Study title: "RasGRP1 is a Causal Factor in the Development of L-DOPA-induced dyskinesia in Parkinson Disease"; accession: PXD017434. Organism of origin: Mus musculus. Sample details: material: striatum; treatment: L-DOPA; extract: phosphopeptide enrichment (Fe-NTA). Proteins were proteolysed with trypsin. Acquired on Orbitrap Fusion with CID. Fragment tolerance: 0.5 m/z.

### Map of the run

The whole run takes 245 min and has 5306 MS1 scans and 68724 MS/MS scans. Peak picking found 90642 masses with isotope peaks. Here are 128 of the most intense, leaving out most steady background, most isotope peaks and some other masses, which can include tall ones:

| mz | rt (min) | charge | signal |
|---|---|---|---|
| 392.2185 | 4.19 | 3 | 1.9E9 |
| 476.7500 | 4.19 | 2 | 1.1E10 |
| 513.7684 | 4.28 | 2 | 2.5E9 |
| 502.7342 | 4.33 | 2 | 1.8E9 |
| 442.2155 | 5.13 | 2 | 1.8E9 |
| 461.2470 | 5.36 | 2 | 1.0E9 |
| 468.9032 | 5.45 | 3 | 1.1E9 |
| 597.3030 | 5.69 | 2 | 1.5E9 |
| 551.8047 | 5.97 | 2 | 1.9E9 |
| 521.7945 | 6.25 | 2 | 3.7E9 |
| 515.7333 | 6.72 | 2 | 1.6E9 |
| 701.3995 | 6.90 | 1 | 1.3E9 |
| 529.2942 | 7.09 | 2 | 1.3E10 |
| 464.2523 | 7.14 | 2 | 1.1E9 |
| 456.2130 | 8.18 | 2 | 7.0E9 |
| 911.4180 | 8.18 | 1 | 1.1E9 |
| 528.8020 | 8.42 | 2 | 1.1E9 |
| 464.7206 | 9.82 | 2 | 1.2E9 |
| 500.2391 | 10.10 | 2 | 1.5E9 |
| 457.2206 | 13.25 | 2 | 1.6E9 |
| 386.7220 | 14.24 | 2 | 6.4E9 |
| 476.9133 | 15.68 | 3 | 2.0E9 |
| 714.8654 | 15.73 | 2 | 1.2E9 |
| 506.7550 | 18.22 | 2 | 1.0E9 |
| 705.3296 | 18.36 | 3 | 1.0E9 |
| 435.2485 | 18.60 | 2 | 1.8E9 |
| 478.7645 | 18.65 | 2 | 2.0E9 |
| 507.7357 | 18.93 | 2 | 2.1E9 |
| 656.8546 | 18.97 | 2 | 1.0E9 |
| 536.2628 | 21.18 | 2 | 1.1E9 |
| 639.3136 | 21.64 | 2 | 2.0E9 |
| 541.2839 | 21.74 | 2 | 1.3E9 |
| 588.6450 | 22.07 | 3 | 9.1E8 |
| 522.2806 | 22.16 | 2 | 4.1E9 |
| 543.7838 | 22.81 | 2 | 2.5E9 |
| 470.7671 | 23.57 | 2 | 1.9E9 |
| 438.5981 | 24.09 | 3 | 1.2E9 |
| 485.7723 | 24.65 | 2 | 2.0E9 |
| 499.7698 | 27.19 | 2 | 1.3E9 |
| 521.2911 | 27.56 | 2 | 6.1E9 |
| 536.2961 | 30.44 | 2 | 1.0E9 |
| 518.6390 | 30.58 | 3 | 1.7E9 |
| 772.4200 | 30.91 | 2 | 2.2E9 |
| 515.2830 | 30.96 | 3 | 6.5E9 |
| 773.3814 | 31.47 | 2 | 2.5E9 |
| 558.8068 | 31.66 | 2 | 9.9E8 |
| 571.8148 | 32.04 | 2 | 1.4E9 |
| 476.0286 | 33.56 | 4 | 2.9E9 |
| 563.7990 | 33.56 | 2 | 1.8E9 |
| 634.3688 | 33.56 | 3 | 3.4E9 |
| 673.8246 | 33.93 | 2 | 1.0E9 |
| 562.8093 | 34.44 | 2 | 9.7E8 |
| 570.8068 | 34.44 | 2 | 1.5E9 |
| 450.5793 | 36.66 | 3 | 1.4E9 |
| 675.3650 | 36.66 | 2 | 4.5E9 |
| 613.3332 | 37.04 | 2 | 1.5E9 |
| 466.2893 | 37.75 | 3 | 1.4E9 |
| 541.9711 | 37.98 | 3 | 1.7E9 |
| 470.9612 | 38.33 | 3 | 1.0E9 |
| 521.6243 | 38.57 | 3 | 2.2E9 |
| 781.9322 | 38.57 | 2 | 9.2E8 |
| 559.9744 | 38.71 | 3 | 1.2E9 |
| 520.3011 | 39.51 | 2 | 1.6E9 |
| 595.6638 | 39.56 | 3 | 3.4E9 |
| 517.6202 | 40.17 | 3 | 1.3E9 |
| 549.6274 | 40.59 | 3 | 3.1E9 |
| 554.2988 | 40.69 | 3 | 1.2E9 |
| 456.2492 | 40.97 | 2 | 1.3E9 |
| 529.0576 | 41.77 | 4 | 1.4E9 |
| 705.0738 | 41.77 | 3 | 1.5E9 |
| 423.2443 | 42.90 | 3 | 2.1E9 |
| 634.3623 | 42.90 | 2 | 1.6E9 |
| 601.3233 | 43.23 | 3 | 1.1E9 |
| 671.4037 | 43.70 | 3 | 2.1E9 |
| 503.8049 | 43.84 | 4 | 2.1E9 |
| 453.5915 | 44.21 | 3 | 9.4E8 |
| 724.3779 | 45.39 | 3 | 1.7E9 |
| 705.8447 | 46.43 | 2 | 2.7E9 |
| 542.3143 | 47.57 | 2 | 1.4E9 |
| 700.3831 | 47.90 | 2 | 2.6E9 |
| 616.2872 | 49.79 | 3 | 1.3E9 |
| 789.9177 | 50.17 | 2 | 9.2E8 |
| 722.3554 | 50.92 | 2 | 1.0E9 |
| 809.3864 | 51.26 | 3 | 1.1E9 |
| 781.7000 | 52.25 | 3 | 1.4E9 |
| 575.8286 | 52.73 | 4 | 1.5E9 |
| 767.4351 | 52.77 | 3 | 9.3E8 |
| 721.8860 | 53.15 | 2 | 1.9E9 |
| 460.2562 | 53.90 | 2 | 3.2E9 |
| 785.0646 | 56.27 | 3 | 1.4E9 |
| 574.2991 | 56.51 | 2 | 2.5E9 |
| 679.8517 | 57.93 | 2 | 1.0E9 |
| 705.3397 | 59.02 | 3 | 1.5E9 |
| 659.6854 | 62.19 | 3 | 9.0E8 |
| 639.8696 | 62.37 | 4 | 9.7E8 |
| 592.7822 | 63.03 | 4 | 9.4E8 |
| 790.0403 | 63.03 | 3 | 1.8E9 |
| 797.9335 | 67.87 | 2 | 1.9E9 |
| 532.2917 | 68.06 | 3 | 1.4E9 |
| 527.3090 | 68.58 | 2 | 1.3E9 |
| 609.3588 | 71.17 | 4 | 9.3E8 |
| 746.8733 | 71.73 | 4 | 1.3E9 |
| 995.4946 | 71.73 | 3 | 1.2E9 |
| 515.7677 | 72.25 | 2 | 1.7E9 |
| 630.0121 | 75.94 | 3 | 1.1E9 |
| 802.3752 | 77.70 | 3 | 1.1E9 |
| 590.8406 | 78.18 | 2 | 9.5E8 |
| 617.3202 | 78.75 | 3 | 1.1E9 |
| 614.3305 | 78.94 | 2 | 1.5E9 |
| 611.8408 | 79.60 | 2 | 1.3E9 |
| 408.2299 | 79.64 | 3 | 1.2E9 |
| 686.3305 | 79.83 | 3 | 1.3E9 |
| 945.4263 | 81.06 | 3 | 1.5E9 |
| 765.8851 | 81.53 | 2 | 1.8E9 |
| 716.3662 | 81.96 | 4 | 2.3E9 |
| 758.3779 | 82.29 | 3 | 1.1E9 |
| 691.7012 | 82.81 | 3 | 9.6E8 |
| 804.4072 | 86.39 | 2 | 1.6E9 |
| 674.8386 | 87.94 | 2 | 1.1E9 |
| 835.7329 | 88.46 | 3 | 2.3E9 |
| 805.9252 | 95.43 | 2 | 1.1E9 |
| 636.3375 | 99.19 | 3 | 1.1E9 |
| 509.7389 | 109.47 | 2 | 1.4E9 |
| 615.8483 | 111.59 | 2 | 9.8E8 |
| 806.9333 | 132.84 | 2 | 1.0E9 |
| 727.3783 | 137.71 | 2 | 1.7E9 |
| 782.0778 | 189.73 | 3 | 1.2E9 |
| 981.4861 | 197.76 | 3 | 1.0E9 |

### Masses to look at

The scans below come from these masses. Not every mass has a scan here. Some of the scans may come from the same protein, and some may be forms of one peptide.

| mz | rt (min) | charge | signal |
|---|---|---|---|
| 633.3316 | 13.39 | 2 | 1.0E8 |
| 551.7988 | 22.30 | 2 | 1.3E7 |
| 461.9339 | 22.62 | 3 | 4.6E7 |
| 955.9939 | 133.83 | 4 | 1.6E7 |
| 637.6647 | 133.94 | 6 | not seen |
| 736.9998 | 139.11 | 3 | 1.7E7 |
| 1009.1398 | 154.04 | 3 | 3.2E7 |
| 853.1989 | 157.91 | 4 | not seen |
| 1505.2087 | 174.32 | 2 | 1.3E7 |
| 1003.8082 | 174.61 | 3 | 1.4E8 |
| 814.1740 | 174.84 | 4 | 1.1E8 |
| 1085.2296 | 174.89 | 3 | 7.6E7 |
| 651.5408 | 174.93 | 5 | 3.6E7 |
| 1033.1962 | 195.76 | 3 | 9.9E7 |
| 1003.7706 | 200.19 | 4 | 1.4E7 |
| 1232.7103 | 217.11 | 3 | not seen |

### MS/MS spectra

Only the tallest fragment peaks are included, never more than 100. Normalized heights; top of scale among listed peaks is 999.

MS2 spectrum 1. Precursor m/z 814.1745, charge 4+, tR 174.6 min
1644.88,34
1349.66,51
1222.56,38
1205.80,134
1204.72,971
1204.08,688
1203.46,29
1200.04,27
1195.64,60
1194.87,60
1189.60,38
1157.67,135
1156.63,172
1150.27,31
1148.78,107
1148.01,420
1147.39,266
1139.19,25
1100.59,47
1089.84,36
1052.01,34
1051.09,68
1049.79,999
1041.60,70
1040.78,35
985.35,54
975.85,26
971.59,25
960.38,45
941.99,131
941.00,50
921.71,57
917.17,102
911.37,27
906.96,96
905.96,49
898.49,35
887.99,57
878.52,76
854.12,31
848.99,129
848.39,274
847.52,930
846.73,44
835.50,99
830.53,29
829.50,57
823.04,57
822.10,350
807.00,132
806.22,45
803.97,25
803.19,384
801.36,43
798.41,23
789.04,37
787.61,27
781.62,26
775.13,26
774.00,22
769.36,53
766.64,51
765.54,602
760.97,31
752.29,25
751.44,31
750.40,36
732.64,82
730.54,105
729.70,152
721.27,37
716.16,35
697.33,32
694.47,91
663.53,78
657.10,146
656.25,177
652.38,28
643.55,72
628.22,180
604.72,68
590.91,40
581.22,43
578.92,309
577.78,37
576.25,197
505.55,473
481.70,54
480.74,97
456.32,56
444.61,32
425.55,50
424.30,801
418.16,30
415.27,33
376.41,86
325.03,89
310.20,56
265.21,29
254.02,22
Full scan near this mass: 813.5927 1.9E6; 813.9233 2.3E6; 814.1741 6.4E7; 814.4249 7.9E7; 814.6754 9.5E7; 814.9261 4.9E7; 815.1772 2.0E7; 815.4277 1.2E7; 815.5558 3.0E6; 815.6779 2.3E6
Candidate peptides:
1. (+229.16)-RGSGSVDET(+79.97)LFALPAASEPVIPSSAEK(+229.16), probability 0.85
2. (+229.16)-RGSGS(+79.97)VDETLFALPAASEPVIPSSAEK(+229.16), probability 0.10
Marked peaks for the leading candidate: 376.41: y1, 415.27: a2, 424.30: y6(2+), 480.74: y7(2+), 505.55: y2, 576.25: y3, 578.92: y9(2+), 656.25: b10(2+) or b5-H2O, 663.53: y4, 729.70: b11(2+), 750.40: y5, 765.54: b12(2+), 822.10: b13(2+), 829.50: y6-H2O, 847.52: y6, 848.39: y6 13C, 898.49: y16(2+), 905.96: b15(2+), 1041.60: y8-H2O, 1049.79: b18(2+), 1100.59: b9-H3PO4, 1148.01: b20(2+), 1156.63: y9, 1157.67: y9 13C, 1204.08: b21(2+)

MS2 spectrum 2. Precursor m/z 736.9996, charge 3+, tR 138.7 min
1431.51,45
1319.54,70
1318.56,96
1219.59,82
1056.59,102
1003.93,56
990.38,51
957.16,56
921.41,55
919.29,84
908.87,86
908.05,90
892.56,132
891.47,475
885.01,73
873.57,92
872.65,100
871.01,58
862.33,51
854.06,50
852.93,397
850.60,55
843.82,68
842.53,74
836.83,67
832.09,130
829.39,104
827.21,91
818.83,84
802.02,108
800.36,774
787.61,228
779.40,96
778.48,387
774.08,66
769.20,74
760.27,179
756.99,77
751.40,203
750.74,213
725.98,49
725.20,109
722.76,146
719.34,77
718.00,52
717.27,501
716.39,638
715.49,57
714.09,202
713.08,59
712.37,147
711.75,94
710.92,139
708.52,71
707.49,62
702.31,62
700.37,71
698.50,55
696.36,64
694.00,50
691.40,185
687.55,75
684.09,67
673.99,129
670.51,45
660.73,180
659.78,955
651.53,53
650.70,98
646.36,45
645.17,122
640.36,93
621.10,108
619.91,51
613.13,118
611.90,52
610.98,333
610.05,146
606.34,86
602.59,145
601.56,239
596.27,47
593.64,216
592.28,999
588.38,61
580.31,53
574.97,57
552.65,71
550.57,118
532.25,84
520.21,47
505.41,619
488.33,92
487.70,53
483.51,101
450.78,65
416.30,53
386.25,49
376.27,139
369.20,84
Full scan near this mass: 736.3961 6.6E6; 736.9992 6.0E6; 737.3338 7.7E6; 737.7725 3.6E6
Candidate peptides:
1. (+229.16)-DSSTS(+79.97)PGDYVLSVSENSR, probability 0.40
2. (+229.16)-DS(+79.97)STSPGDYVLSVSENSR, probability 0.30
3. (+229.16)-DSS(+79.97)TSPGDYVLSVSENSR, probability 0.25
Marked peaks for the leading candidate: 376.27: y3, 488.33: y4-NH3, 505.41: y4, 592.28: y5, 601.56: b9-H2O(2+), 659.78: b10(2+), 691.40: y6, 710.92: b12-H3PO4(2+), 716.39: b11(2+), 778.48: y7, 779.40: y7 13C, 800.36: b13-H2O(2+), 852.93: b14(2+), 891.47: y8, 892.56: y8 13C, 1056.59: b8, 1219.59: b9, 1318.56: b10, 1319.54: b10 13C

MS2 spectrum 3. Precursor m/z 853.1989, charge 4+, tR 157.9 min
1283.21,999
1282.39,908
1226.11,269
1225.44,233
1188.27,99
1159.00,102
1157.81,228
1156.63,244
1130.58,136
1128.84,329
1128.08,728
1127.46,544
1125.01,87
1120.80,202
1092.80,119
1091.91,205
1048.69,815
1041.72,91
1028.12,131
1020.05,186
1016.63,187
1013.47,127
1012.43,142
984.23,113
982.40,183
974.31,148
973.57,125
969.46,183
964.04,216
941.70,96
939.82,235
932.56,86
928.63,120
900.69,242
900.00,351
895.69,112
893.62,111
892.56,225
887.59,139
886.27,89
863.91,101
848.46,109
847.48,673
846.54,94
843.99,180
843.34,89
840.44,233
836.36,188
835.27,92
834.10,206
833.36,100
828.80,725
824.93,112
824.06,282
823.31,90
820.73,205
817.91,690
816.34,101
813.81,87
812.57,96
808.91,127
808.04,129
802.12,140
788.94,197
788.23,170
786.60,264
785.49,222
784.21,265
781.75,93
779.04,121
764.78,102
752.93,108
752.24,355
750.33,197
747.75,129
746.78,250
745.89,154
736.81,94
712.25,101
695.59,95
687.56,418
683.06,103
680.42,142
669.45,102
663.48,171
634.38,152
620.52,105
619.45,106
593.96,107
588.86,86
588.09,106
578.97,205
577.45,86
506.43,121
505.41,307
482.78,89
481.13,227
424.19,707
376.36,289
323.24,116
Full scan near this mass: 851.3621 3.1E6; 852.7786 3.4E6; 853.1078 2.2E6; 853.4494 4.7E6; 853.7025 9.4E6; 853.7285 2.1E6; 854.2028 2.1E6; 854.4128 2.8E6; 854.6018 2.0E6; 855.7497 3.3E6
Against scan 1, this peptide measures about 156.10 Da heavier. The peaks in common include scan 1's y1, y2, y4, y5, y6, y6(2+) and y9. Shifted by that mass, divided by the ion's charge: that scan's b11(2+) to 808.04 (b12(2+) here), b13(2+) to 900.00 (b14(2+) here), b15(2+) to 984.23 (b16(2+) here), b21(2+) to 1282.39 (b22(2+) here).
Candidate peptides:
1. (+229.16)-RRGSGSVDET(+79.97)LFALPAASEPVIPSSAEK(+229.16), probability 0.65
2. (+229.16)-RRGSGS(+79.97)VDETLFALPAASEPVIPSSAEK(+229.16), probability 0.20
3. (+229.16)-RRGSGSVDETLFALPAAS(+79.97)EPVIPSSAEK(+229.16), probability 0.05
Marked peaks for the leading candidate: 376.36: y1, 424.19: y6(2+), 505.41: y2, 506.43: y2 13C, 663.48: y4, 750.33: y5, 752.24: b19(3+), 808.04: b12(2+), 828.80: precursor-H3PO4(4+), 847.48: y6, 848.46: y6 13C, 900.00: b14(2+), 984.23: b16(2+), 1127.46: b19(2+) or b20-H3PO4(2+), 1156.63: y9, 1282.39: b22(2+)

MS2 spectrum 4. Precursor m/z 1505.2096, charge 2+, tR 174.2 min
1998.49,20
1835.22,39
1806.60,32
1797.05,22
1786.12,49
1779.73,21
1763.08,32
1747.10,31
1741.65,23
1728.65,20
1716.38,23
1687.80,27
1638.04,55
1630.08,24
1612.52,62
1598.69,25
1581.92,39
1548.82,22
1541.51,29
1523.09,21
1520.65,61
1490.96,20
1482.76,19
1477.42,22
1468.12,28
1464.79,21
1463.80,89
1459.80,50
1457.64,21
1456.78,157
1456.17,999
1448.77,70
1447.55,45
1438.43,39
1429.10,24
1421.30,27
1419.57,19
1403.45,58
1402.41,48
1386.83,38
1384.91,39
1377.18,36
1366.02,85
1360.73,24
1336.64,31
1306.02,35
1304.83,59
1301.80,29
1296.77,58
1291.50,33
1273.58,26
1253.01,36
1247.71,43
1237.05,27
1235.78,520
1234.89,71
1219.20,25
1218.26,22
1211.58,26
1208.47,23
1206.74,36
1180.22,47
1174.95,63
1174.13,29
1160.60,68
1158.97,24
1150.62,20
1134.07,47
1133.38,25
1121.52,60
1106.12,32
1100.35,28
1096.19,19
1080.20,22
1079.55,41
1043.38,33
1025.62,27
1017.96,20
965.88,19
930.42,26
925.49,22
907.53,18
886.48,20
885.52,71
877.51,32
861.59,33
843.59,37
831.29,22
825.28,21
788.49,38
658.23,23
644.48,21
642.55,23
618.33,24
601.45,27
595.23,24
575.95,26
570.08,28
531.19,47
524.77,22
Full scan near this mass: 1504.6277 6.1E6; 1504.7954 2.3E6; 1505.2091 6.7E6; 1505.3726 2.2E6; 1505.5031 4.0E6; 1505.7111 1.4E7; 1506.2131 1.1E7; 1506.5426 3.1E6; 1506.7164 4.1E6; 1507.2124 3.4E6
Candidate peptides:
1. (+42.01)-MEDIDQSSLVSSSADS(+79.97)PPRPPPAFK(+229.16), probability 0.95
Marked peaks: 531.19: b4, 618.33: a5, 788.49: y5, 885.52: y6, 886.48: y6 13C, 930.42: b8-H2O, 1043.38: b9-H2O, 1160.60: b10, 1235.78: y9, 1304.83: y10-H3PO4, 1306.02: y10-H3PO4 13C, 1456.17: precursor-H3PO4(2+), 1490.96: y12-H3PO4

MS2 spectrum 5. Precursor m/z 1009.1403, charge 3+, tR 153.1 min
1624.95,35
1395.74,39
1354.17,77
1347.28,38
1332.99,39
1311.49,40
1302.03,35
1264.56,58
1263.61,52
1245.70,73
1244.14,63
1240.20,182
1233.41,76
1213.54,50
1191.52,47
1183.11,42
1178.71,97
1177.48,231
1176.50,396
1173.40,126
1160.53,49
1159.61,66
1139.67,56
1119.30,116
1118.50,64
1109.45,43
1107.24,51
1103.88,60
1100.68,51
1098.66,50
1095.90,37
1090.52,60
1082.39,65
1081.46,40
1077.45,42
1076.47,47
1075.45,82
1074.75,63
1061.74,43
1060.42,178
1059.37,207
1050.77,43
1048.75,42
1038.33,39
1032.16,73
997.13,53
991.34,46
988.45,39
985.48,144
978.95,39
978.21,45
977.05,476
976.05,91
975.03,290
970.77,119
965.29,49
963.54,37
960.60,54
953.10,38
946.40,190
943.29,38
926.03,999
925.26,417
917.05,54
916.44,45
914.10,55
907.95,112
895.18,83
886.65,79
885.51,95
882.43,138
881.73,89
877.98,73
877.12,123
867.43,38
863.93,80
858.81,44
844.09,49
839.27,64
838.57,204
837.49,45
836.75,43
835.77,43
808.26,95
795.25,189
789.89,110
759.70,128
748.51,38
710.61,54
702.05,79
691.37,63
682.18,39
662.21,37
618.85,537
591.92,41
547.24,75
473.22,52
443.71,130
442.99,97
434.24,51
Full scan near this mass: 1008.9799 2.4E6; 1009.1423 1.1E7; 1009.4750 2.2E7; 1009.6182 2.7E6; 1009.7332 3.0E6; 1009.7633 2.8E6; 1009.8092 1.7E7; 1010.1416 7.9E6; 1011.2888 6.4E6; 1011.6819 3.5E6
Candidate peptides:
1. (+42.01)-M(+15.99)EDIDQSSLVSSSADS(+79.97)PPRPPPAFK(+229.16), probability 0.98
Marked peaks: 442.99: y6(2+), 618.85: y9(2+), 662.21: b5, 691.37: y4, 759.70: y11(2+), 795.25: y12(2+), 838.57: y13(2+), 867.43: y6-H2O, 877.12: b7, 877.98: b7 13C, 882.43: y14(2+), 885.51: y6, 895.18: b17-H3PO4(2+), 925.26: y15(2+), 946.40: y24(3+) or b8-H2O, 975.03: y16(2+), 1059.37: b9-H2O, 1075.45: y18(2+), 1118.50: y19(2+), 1119.30: b20(2+) or b21-H3PO4(2+), 1173.40: y20-H2O(2+), 1176.50: b10, 1177.48: b10 13C, 1240.20: y21(2+), 1354.17: y23(2+)

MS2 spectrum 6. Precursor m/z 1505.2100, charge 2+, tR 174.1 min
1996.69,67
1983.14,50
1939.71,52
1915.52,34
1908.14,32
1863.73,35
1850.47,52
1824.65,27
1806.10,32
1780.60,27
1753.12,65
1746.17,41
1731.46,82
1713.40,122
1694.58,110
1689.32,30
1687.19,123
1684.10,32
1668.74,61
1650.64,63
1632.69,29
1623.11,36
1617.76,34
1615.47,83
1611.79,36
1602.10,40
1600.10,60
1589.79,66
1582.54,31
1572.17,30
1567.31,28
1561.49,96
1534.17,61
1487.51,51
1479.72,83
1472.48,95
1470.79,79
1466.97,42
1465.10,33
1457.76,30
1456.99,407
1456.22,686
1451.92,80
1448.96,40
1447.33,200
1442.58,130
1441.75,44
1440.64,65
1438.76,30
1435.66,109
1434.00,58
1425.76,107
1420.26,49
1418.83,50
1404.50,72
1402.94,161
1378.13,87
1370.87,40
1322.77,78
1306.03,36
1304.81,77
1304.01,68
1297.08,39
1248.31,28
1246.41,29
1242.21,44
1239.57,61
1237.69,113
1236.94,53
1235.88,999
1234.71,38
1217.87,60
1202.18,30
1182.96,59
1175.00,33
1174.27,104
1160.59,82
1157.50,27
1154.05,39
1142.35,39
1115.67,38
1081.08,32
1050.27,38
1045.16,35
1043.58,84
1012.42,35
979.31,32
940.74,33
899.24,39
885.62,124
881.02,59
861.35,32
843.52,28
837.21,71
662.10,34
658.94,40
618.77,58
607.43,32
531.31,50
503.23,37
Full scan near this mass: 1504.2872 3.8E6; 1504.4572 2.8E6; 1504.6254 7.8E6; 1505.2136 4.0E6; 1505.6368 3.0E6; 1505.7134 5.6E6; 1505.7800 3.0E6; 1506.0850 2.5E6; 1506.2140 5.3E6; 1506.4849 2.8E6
Candidate peptides:
1. (+42.01)-MEDIDQSSLVSSSADS(+79.97)PPRPPPAFK(+229.16), probability 0.45
2. (+42.01)-MEDIDQSSLVSS(+79.97)SADSPPRPPPAFK(+229.16), probability 0.15
3. (+42.01)-MEDIDQSSLVSSS(+79.97)ADSPPRPPPAFK(+229.16), probability 0.15
4. (+42.01)-MEDIDQSSLVS(+79.97)SSADSPPRPPPAFK(+229.16), probability 0.10
Marked peaks for the leading candidate: 503.23: a4, 531.31: b4, 843.52: b7-H2O, 861.35: b7, 885.62: y6, 1043.58: b9-H2O, 1160.59: b10, 1217.87: y9-H2O, 1235.88: y9, 1236.94: y9 13C, 1304.81: y10-H3PO4, 1402.94: y10, 1456.22: precursor-H3PO4(2+), 1589.79: b15-H2O

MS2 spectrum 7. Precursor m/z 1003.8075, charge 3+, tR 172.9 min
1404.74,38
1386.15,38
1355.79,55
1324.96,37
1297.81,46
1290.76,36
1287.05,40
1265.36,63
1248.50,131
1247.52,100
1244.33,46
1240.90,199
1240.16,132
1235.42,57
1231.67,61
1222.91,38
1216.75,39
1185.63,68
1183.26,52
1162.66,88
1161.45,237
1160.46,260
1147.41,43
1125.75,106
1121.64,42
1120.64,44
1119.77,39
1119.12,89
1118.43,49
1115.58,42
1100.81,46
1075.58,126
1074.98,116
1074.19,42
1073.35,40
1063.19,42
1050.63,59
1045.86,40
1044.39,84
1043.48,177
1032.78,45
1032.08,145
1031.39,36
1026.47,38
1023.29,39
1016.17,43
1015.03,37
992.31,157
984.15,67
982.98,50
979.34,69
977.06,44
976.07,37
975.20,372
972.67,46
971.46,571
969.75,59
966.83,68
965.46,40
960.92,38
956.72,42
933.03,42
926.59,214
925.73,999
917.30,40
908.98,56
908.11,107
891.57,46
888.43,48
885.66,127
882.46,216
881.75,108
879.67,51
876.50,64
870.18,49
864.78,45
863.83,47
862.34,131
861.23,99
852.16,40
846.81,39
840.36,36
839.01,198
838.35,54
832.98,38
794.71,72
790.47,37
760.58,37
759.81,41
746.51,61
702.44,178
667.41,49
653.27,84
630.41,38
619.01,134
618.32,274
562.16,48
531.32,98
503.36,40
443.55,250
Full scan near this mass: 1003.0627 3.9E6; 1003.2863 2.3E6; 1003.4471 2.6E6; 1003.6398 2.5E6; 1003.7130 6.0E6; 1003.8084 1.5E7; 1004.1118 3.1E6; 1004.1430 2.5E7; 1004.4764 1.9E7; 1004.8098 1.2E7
The same neutral mass as scan 4, at another charge. Shared peaks include that scan's b4, b10 and y6.
Candidate peptides:
1. (+42.01)-MEDIDQSSLVSSSADS(+79.97)PPRPPPAFK(+229.16), probability 0.95
Marked peaks: 443.55: y6(2+), 531.32: b4, 618.32: a5 or y9(2+), 861.23: b7, 881.75: y14(2+), 885.66: y6, 925.73: y15(2+), 971.46: precursor-H3PO4(3+), 975.20: y16(2+), 1043.48: b9-H2O, 1044.39: b9-H2O 13C, 1074.98: y18(2+), 1160.46: b10, 1161.45: b10 13C, 1240.16: y21(2+), 1247.52: b11

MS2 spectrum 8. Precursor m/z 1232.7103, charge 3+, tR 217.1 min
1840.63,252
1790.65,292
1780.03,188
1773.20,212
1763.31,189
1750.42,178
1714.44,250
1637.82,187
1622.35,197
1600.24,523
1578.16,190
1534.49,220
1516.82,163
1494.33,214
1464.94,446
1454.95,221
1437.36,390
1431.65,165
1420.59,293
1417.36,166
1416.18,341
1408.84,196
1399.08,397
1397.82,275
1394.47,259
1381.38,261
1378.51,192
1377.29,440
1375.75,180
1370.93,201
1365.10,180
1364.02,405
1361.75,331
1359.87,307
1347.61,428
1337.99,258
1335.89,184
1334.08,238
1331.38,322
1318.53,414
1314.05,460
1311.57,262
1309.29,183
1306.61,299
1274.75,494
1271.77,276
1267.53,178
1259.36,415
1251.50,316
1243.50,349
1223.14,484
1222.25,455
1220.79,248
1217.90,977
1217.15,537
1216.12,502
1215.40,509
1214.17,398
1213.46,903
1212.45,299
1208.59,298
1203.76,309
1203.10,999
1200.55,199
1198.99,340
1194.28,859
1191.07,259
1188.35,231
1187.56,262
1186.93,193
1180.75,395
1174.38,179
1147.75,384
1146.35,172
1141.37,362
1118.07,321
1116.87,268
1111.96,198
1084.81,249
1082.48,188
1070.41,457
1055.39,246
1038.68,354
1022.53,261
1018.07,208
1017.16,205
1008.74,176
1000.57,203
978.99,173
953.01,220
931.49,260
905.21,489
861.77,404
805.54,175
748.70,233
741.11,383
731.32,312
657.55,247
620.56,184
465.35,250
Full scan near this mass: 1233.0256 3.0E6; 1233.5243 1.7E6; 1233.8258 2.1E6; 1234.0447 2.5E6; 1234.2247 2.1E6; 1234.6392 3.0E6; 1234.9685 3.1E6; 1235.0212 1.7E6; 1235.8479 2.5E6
Candidate peptides: unassigned

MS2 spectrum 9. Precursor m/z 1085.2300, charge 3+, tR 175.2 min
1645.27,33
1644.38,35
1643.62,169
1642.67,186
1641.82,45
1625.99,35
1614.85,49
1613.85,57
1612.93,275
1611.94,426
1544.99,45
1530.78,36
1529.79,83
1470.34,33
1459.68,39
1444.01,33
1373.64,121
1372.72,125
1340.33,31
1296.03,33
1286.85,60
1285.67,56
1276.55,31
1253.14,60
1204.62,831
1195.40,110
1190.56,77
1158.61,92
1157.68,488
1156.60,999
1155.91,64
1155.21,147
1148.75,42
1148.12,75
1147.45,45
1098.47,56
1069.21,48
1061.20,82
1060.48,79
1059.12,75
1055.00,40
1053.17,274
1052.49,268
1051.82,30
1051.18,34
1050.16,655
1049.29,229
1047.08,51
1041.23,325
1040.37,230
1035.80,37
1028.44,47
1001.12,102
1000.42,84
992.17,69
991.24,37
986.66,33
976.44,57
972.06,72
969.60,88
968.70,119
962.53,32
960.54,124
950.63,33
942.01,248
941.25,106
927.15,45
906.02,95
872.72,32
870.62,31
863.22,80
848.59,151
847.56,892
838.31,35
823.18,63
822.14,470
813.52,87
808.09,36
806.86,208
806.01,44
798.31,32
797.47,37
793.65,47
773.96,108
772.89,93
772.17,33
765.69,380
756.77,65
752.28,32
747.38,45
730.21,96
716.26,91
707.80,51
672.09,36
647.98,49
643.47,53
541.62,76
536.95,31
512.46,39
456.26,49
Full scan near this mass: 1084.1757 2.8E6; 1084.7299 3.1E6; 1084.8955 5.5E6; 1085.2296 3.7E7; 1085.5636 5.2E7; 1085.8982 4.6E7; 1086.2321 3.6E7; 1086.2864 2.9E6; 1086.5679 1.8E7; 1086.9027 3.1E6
Candidate peptides:
1. (+229.16)-RGSGS(+79.97)VDETLFALPAASEPVIPSSAEK(+229.16), probability 0.45
2. (+229.16)-RGS(+79.97)GSVDETLFALPAASEPVIPSSAEK(+229.16), probability 0.35
3. (+229.16)-RGSGSVDET(+79.97)LFALPAASEPVIPSSAEK(+229.16), probability 0.20
Marked peaks for the leading candidate: 716.26: b12-H3PO4(2+), 730.21: b11(2+), 765.69: b12(2+), 772.89: b13-H3PO4(2+), 806.86: y14(2+), 822.14: b13(2+), 847.56: y6, 848.59: y6 13C, 863.22: y15(2+), 906.02: b15(2+), 941.25: b16(2+), 960.54: y7, 972.06: y17(2+), 1000.42: b18-H3PO4(2+), 1049.29: b19-H3PO4(2+) or b18(2+), 1155.21: b21-H3PO4(2+), 1156.60: y9, 1157.68: y9 13C, 1285.67: y10, 1372.72: y11, 1373.64: y11 13C, 1529.79: b12, 1530.78: b12 13C, 1611.94: y14, 1612.93: y14 13C, 1641.82: b14-H3PO4, 1642.67: b13, 1643.62: b13 13C

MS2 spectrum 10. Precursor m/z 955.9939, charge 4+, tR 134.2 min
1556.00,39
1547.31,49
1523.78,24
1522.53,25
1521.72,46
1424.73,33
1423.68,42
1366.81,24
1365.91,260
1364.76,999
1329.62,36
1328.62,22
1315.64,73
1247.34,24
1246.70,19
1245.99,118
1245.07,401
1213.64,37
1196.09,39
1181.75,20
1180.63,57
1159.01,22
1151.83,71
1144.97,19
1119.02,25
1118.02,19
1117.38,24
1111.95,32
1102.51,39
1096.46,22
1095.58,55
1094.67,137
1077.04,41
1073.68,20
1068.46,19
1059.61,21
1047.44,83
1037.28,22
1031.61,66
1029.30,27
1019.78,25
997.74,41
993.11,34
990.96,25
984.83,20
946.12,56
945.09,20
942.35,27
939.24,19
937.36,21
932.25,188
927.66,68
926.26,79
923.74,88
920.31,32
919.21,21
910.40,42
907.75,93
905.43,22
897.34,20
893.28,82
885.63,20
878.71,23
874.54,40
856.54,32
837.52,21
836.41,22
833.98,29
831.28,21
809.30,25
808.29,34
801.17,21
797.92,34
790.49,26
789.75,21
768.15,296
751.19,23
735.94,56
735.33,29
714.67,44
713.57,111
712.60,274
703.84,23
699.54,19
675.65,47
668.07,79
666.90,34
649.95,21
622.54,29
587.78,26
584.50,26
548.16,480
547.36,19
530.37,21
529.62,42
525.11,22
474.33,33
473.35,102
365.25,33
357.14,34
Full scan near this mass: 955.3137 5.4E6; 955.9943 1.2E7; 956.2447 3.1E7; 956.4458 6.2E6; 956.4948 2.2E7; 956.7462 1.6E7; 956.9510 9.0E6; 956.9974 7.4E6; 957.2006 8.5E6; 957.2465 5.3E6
Candidate peptides:
1. (+229.16)-LPEDDEPPARPPAPAGAS(+79.97)PLAEPAAPPSTPAAPK(+229.16), probability 0.90
Marked peaks: 473.35: y2, 474.33: y2 13C, 548.16: y9(2+), 712.60: y5, 713.57: y5 13C, 997.74: y8, 1094.67: y9, 1245.07: b22(2+)

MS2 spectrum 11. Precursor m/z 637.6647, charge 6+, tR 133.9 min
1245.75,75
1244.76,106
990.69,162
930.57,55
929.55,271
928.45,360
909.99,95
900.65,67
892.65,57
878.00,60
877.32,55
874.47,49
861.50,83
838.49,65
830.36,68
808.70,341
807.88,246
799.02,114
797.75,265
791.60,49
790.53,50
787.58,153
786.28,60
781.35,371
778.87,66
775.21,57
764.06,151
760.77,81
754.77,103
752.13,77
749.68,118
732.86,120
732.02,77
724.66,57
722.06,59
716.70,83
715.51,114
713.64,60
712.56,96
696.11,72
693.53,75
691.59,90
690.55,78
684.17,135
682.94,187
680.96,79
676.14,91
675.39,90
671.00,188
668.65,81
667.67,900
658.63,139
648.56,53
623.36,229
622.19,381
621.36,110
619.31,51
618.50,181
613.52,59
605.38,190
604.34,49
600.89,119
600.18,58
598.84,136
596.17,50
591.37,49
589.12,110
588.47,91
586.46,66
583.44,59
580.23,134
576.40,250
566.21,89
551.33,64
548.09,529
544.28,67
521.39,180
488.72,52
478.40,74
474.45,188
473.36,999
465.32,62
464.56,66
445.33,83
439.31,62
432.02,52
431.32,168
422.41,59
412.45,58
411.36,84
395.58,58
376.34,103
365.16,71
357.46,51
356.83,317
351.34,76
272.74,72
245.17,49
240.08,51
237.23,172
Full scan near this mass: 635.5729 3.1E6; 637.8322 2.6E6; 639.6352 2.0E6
The same neutral mass as scan 10, at another charge and at about the same time. Shared peaks include scan 10's b22(2+), y2, y5 and y9(2+).
Candidate peptides:
1. (+229.16)-LPEDDEPPARPPAPAGAS(+79.97)PLAEPAAPPSTPAAPK(+229.16), probability 0.90
Marked peaks: 237.23: y2(2+), 356.83: y5(2+), 376.34: y1, 473.36: y2, 474.45: y2 13C, 544.28: y3, 548.09: y9(2+), 551.33: b3-H2O, 621.36: precursor-H3PO4(6+), 667.67: y12(2+), 675.39: b10(2+), 712.56: y5, 781.35: b5-H2O, 807.88: b13(2+), 928.45: b6, 929.55: b6 13C, 990.69: b18-H3PO4(2+), 1244.76: b22(2+)

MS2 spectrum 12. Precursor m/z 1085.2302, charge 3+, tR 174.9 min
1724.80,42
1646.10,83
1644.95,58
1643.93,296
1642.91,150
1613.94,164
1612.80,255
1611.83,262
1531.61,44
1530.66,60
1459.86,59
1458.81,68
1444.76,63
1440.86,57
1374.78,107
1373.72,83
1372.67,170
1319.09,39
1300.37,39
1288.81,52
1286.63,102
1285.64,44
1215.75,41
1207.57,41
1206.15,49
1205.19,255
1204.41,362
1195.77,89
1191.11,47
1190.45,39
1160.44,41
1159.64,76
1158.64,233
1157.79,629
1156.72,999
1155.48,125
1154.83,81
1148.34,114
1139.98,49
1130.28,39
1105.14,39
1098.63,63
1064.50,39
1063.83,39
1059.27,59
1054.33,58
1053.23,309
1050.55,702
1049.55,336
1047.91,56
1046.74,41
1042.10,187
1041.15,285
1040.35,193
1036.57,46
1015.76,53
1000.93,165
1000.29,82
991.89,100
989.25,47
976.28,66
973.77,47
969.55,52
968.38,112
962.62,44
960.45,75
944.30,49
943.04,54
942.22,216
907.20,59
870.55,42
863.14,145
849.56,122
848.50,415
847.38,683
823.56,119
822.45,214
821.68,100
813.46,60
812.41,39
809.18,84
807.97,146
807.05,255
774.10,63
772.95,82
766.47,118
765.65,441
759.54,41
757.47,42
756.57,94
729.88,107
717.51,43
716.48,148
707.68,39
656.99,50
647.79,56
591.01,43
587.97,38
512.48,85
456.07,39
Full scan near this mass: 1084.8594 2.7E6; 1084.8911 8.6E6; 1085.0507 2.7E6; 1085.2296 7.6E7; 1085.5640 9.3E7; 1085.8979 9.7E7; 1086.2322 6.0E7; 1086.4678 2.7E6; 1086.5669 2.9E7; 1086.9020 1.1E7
Candidate peptides:
1. (+229.16)-RGSGS(+79.97)VDETLFALPAASEPVIPSSAEK(+229.16), probability 0.45
2. (+229.16)-RGS(+79.97)GSVDETLFALPAASEPVIPSSAEK(+229.16), probability 0.40
3. (+229.16)-RGSGSVDET(+79.97)LFALPAASEPVIPSSAEK(+229.16), probability 0.05
Marked peaks for the leading candidate: 716.48: b12-H3PO4(2+), 729.88: b11(2+), 765.65: b12(2+), 772.95: b13-H3PO4(2+), 821.68: b14-H3PO4(2+) or b13(2+), 847.38: y6, 848.50: y6 13C, 863.14: y15(2+), 960.45: y7, 968.38: b7, 969.55: b7 13C, 1000.93: b18-H3PO4(2+), 1049.55: b18(2+), 1098.63: b20-H3PO4(2+), 1156.72: y9, 1157.79: y9 13C, 1204.41: b21(2+), 1285.64: y10, 1372.67: y11, 1373.72: y11 13C, 1611.83: y14, 1612.80: y14 13C, 1642.91: b13

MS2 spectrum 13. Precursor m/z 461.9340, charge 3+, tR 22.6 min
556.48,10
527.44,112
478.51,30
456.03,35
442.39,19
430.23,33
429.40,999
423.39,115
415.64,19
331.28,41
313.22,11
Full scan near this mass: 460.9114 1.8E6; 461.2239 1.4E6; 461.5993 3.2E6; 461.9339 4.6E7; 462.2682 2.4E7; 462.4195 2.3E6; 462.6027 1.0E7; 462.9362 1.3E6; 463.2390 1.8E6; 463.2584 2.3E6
Candidate peptides:
1. (+229.16)-K(+229.16)S(+79.97)EAVRR, probability 0.70
Marked peaks: 331.28: y2, 429.40: precursor-H3PO4(3+), 456.03: precursor-H2O(3+), 478.51: b5-H3PO4(2+), 527.44: b5(2+)

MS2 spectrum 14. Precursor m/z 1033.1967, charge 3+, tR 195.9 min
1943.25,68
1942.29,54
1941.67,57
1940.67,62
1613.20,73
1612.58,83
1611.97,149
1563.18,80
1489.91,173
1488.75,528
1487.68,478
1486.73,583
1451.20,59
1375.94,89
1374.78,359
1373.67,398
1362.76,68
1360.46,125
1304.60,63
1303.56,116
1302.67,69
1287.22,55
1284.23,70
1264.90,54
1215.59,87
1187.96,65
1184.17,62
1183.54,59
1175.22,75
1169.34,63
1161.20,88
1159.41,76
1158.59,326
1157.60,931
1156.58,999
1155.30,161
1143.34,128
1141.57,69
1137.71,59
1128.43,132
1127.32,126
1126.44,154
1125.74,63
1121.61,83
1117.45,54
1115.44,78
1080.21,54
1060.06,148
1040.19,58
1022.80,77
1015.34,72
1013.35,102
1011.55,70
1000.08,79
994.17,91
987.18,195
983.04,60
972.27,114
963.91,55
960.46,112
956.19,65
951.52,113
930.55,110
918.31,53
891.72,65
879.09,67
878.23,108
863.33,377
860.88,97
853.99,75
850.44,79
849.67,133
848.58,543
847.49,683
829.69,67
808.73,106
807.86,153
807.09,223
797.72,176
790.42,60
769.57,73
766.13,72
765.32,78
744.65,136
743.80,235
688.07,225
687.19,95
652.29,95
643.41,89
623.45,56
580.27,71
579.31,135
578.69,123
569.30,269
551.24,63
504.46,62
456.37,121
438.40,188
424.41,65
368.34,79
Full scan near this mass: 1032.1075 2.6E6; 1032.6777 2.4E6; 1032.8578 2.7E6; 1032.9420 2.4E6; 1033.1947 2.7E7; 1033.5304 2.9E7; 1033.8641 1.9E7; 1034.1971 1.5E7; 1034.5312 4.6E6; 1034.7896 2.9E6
Candidate peptides:
1. (+229.16)-GS(+79.97)GSVDETLFALPAASEPVIPSSAEK(+229.16), probability 0.45
2. (+229.16)-GSGS(+79.97)VDETLFALPAASEPVIPSSAEK(+229.16), probability 0.30
3. (+229.16)-GSGSVDET(+79.97)LFALPAASEPVIPSSAEK(+229.16), probability 0.10
Marked peaks for the leading candidate: 424.41: y6(2+), 643.41: y10(2+), 687.19: y11(2+) or b11(2+), 743.80: b13-H3PO4(2+) or b12(2+), 847.49: y6, 863.33: y15(2+) or b15(2+), 960.46: y7, 972.27: y17(2+), 1125.74: b21-H3PO4(2+), 1126.44: b20(2+), 1155.30: b9, 1156.58: y9, 1169.34: b22-H3PO4(2+), 1302.67: b10, 1373.67: b11, 1374.78: b11 13C, 1486.73: b12, 1487.68: b12 13C, 1611.97: y14

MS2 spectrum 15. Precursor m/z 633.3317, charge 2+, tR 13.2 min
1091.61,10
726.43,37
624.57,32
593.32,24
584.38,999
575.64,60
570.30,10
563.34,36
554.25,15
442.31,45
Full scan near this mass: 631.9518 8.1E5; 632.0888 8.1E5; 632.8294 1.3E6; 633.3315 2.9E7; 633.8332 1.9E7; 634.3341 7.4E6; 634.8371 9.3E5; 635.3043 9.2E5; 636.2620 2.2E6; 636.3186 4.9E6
Candidate peptides:
1. (+229.16)-SRPSS(+79.97)PAVR, probability 0.75
2. (+229.16)-SRPS(+79.97)SPAVR, probability 0.10
Marked peaks for the leading candidate: 442.31: y4, 570.30: b3, 584.38: precursor-H3PO4(2+), 624.57: precursor-H2O(2+), 726.43: b5-H3PO4, 1091.61: b8

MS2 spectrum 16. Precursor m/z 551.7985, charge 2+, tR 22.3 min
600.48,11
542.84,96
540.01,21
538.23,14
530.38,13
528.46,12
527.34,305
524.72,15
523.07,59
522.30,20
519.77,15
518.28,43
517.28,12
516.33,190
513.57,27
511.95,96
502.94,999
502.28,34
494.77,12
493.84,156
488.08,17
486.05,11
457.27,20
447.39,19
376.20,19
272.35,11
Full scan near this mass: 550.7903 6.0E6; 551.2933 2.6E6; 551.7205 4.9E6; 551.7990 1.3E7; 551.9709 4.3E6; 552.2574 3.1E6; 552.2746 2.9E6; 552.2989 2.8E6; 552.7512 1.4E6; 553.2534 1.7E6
Candidate peptides: no peptide assigned

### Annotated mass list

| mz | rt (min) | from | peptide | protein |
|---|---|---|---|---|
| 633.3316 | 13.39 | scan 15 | (+229.16)-SRPSS(+79.97)PAVR (site uncertain) | Zranb2 |
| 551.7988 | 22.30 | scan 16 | unassigned | - |
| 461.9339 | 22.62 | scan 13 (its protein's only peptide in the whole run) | (+229.16)-K(+229.16)S(+79.97)EAVRR (uncertain) | Cacna2d3, if the peptide is right (rests on one peptide) |
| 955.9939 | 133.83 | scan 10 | (+229.16)-LPEDDEPPARPPAPAGAS(+79.97)PLAEPAAPPSTPAAPK(+229.16) | Rtn4 |
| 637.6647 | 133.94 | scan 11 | (+229.16)-LPEDDEPPARPPAPAGAS(+79.97)PLAEPAAPPSTPAAPK(+229.16) | Rtn4 |
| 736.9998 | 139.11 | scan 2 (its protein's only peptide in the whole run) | (+229.16)-DSSTS(+79.97)PGDYVLSVSENSR (site uncertain) | Crk (rests on one peptide) |
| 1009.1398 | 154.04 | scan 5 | (+42.01)-M(+15.99)EDIDQSSLVSSSADS(+79.97)PPRPPPAFK(+229.16) | Rtn4 |
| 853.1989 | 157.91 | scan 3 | (+229.16)-RRGSGSVDET(+79.97)LFALPAASEPVIPSSAEK(+229.16) (site uncertain) | Rtn4 |
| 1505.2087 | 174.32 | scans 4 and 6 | (+42.01)-MEDIDQSSLVSSSADS(+79.97)PPRPPPAFK(+229.16) | Rtn4 |
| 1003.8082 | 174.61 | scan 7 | (+42.01)-MEDIDQSSLVSSSADS(+79.97)PPRPPPAFK(+229.16) | Rtn4 |
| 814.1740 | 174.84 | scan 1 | (+229.16)-RGSGSVDET(+79.97)LFALPAASEPVIPSSAEK(+229.16) (site uncertain) | Rtn4 |
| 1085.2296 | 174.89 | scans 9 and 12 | (+229.16)-RGSGS(+79.97)VDETLFALPAASEPVIPSSAEK(+229.16) (site uncertain) | Rtn4 |
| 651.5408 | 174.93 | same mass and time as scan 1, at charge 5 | (+229.16)-RGSGSVDET(+79.97)LFALPAASEPVIPSSAEK(+229.16) (site uncertain) | Rtn4 |
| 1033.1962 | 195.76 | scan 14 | (+229.16)-GS(+79.97)GSVDETLFALPAASEPVIPSSAEK(+229.16) (site uncertain) | Rtn4 |
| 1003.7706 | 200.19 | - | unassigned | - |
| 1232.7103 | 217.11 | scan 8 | unassigned | - |

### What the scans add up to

- Scans 1, 3, 4, 5, 6, 7, 9, 10, 11, 12 and 14: 5 peptides of Reticulon-4 (Rtn4, Q99P72). These scans cover residues 1-25 and 128-189 of its 1162 residues.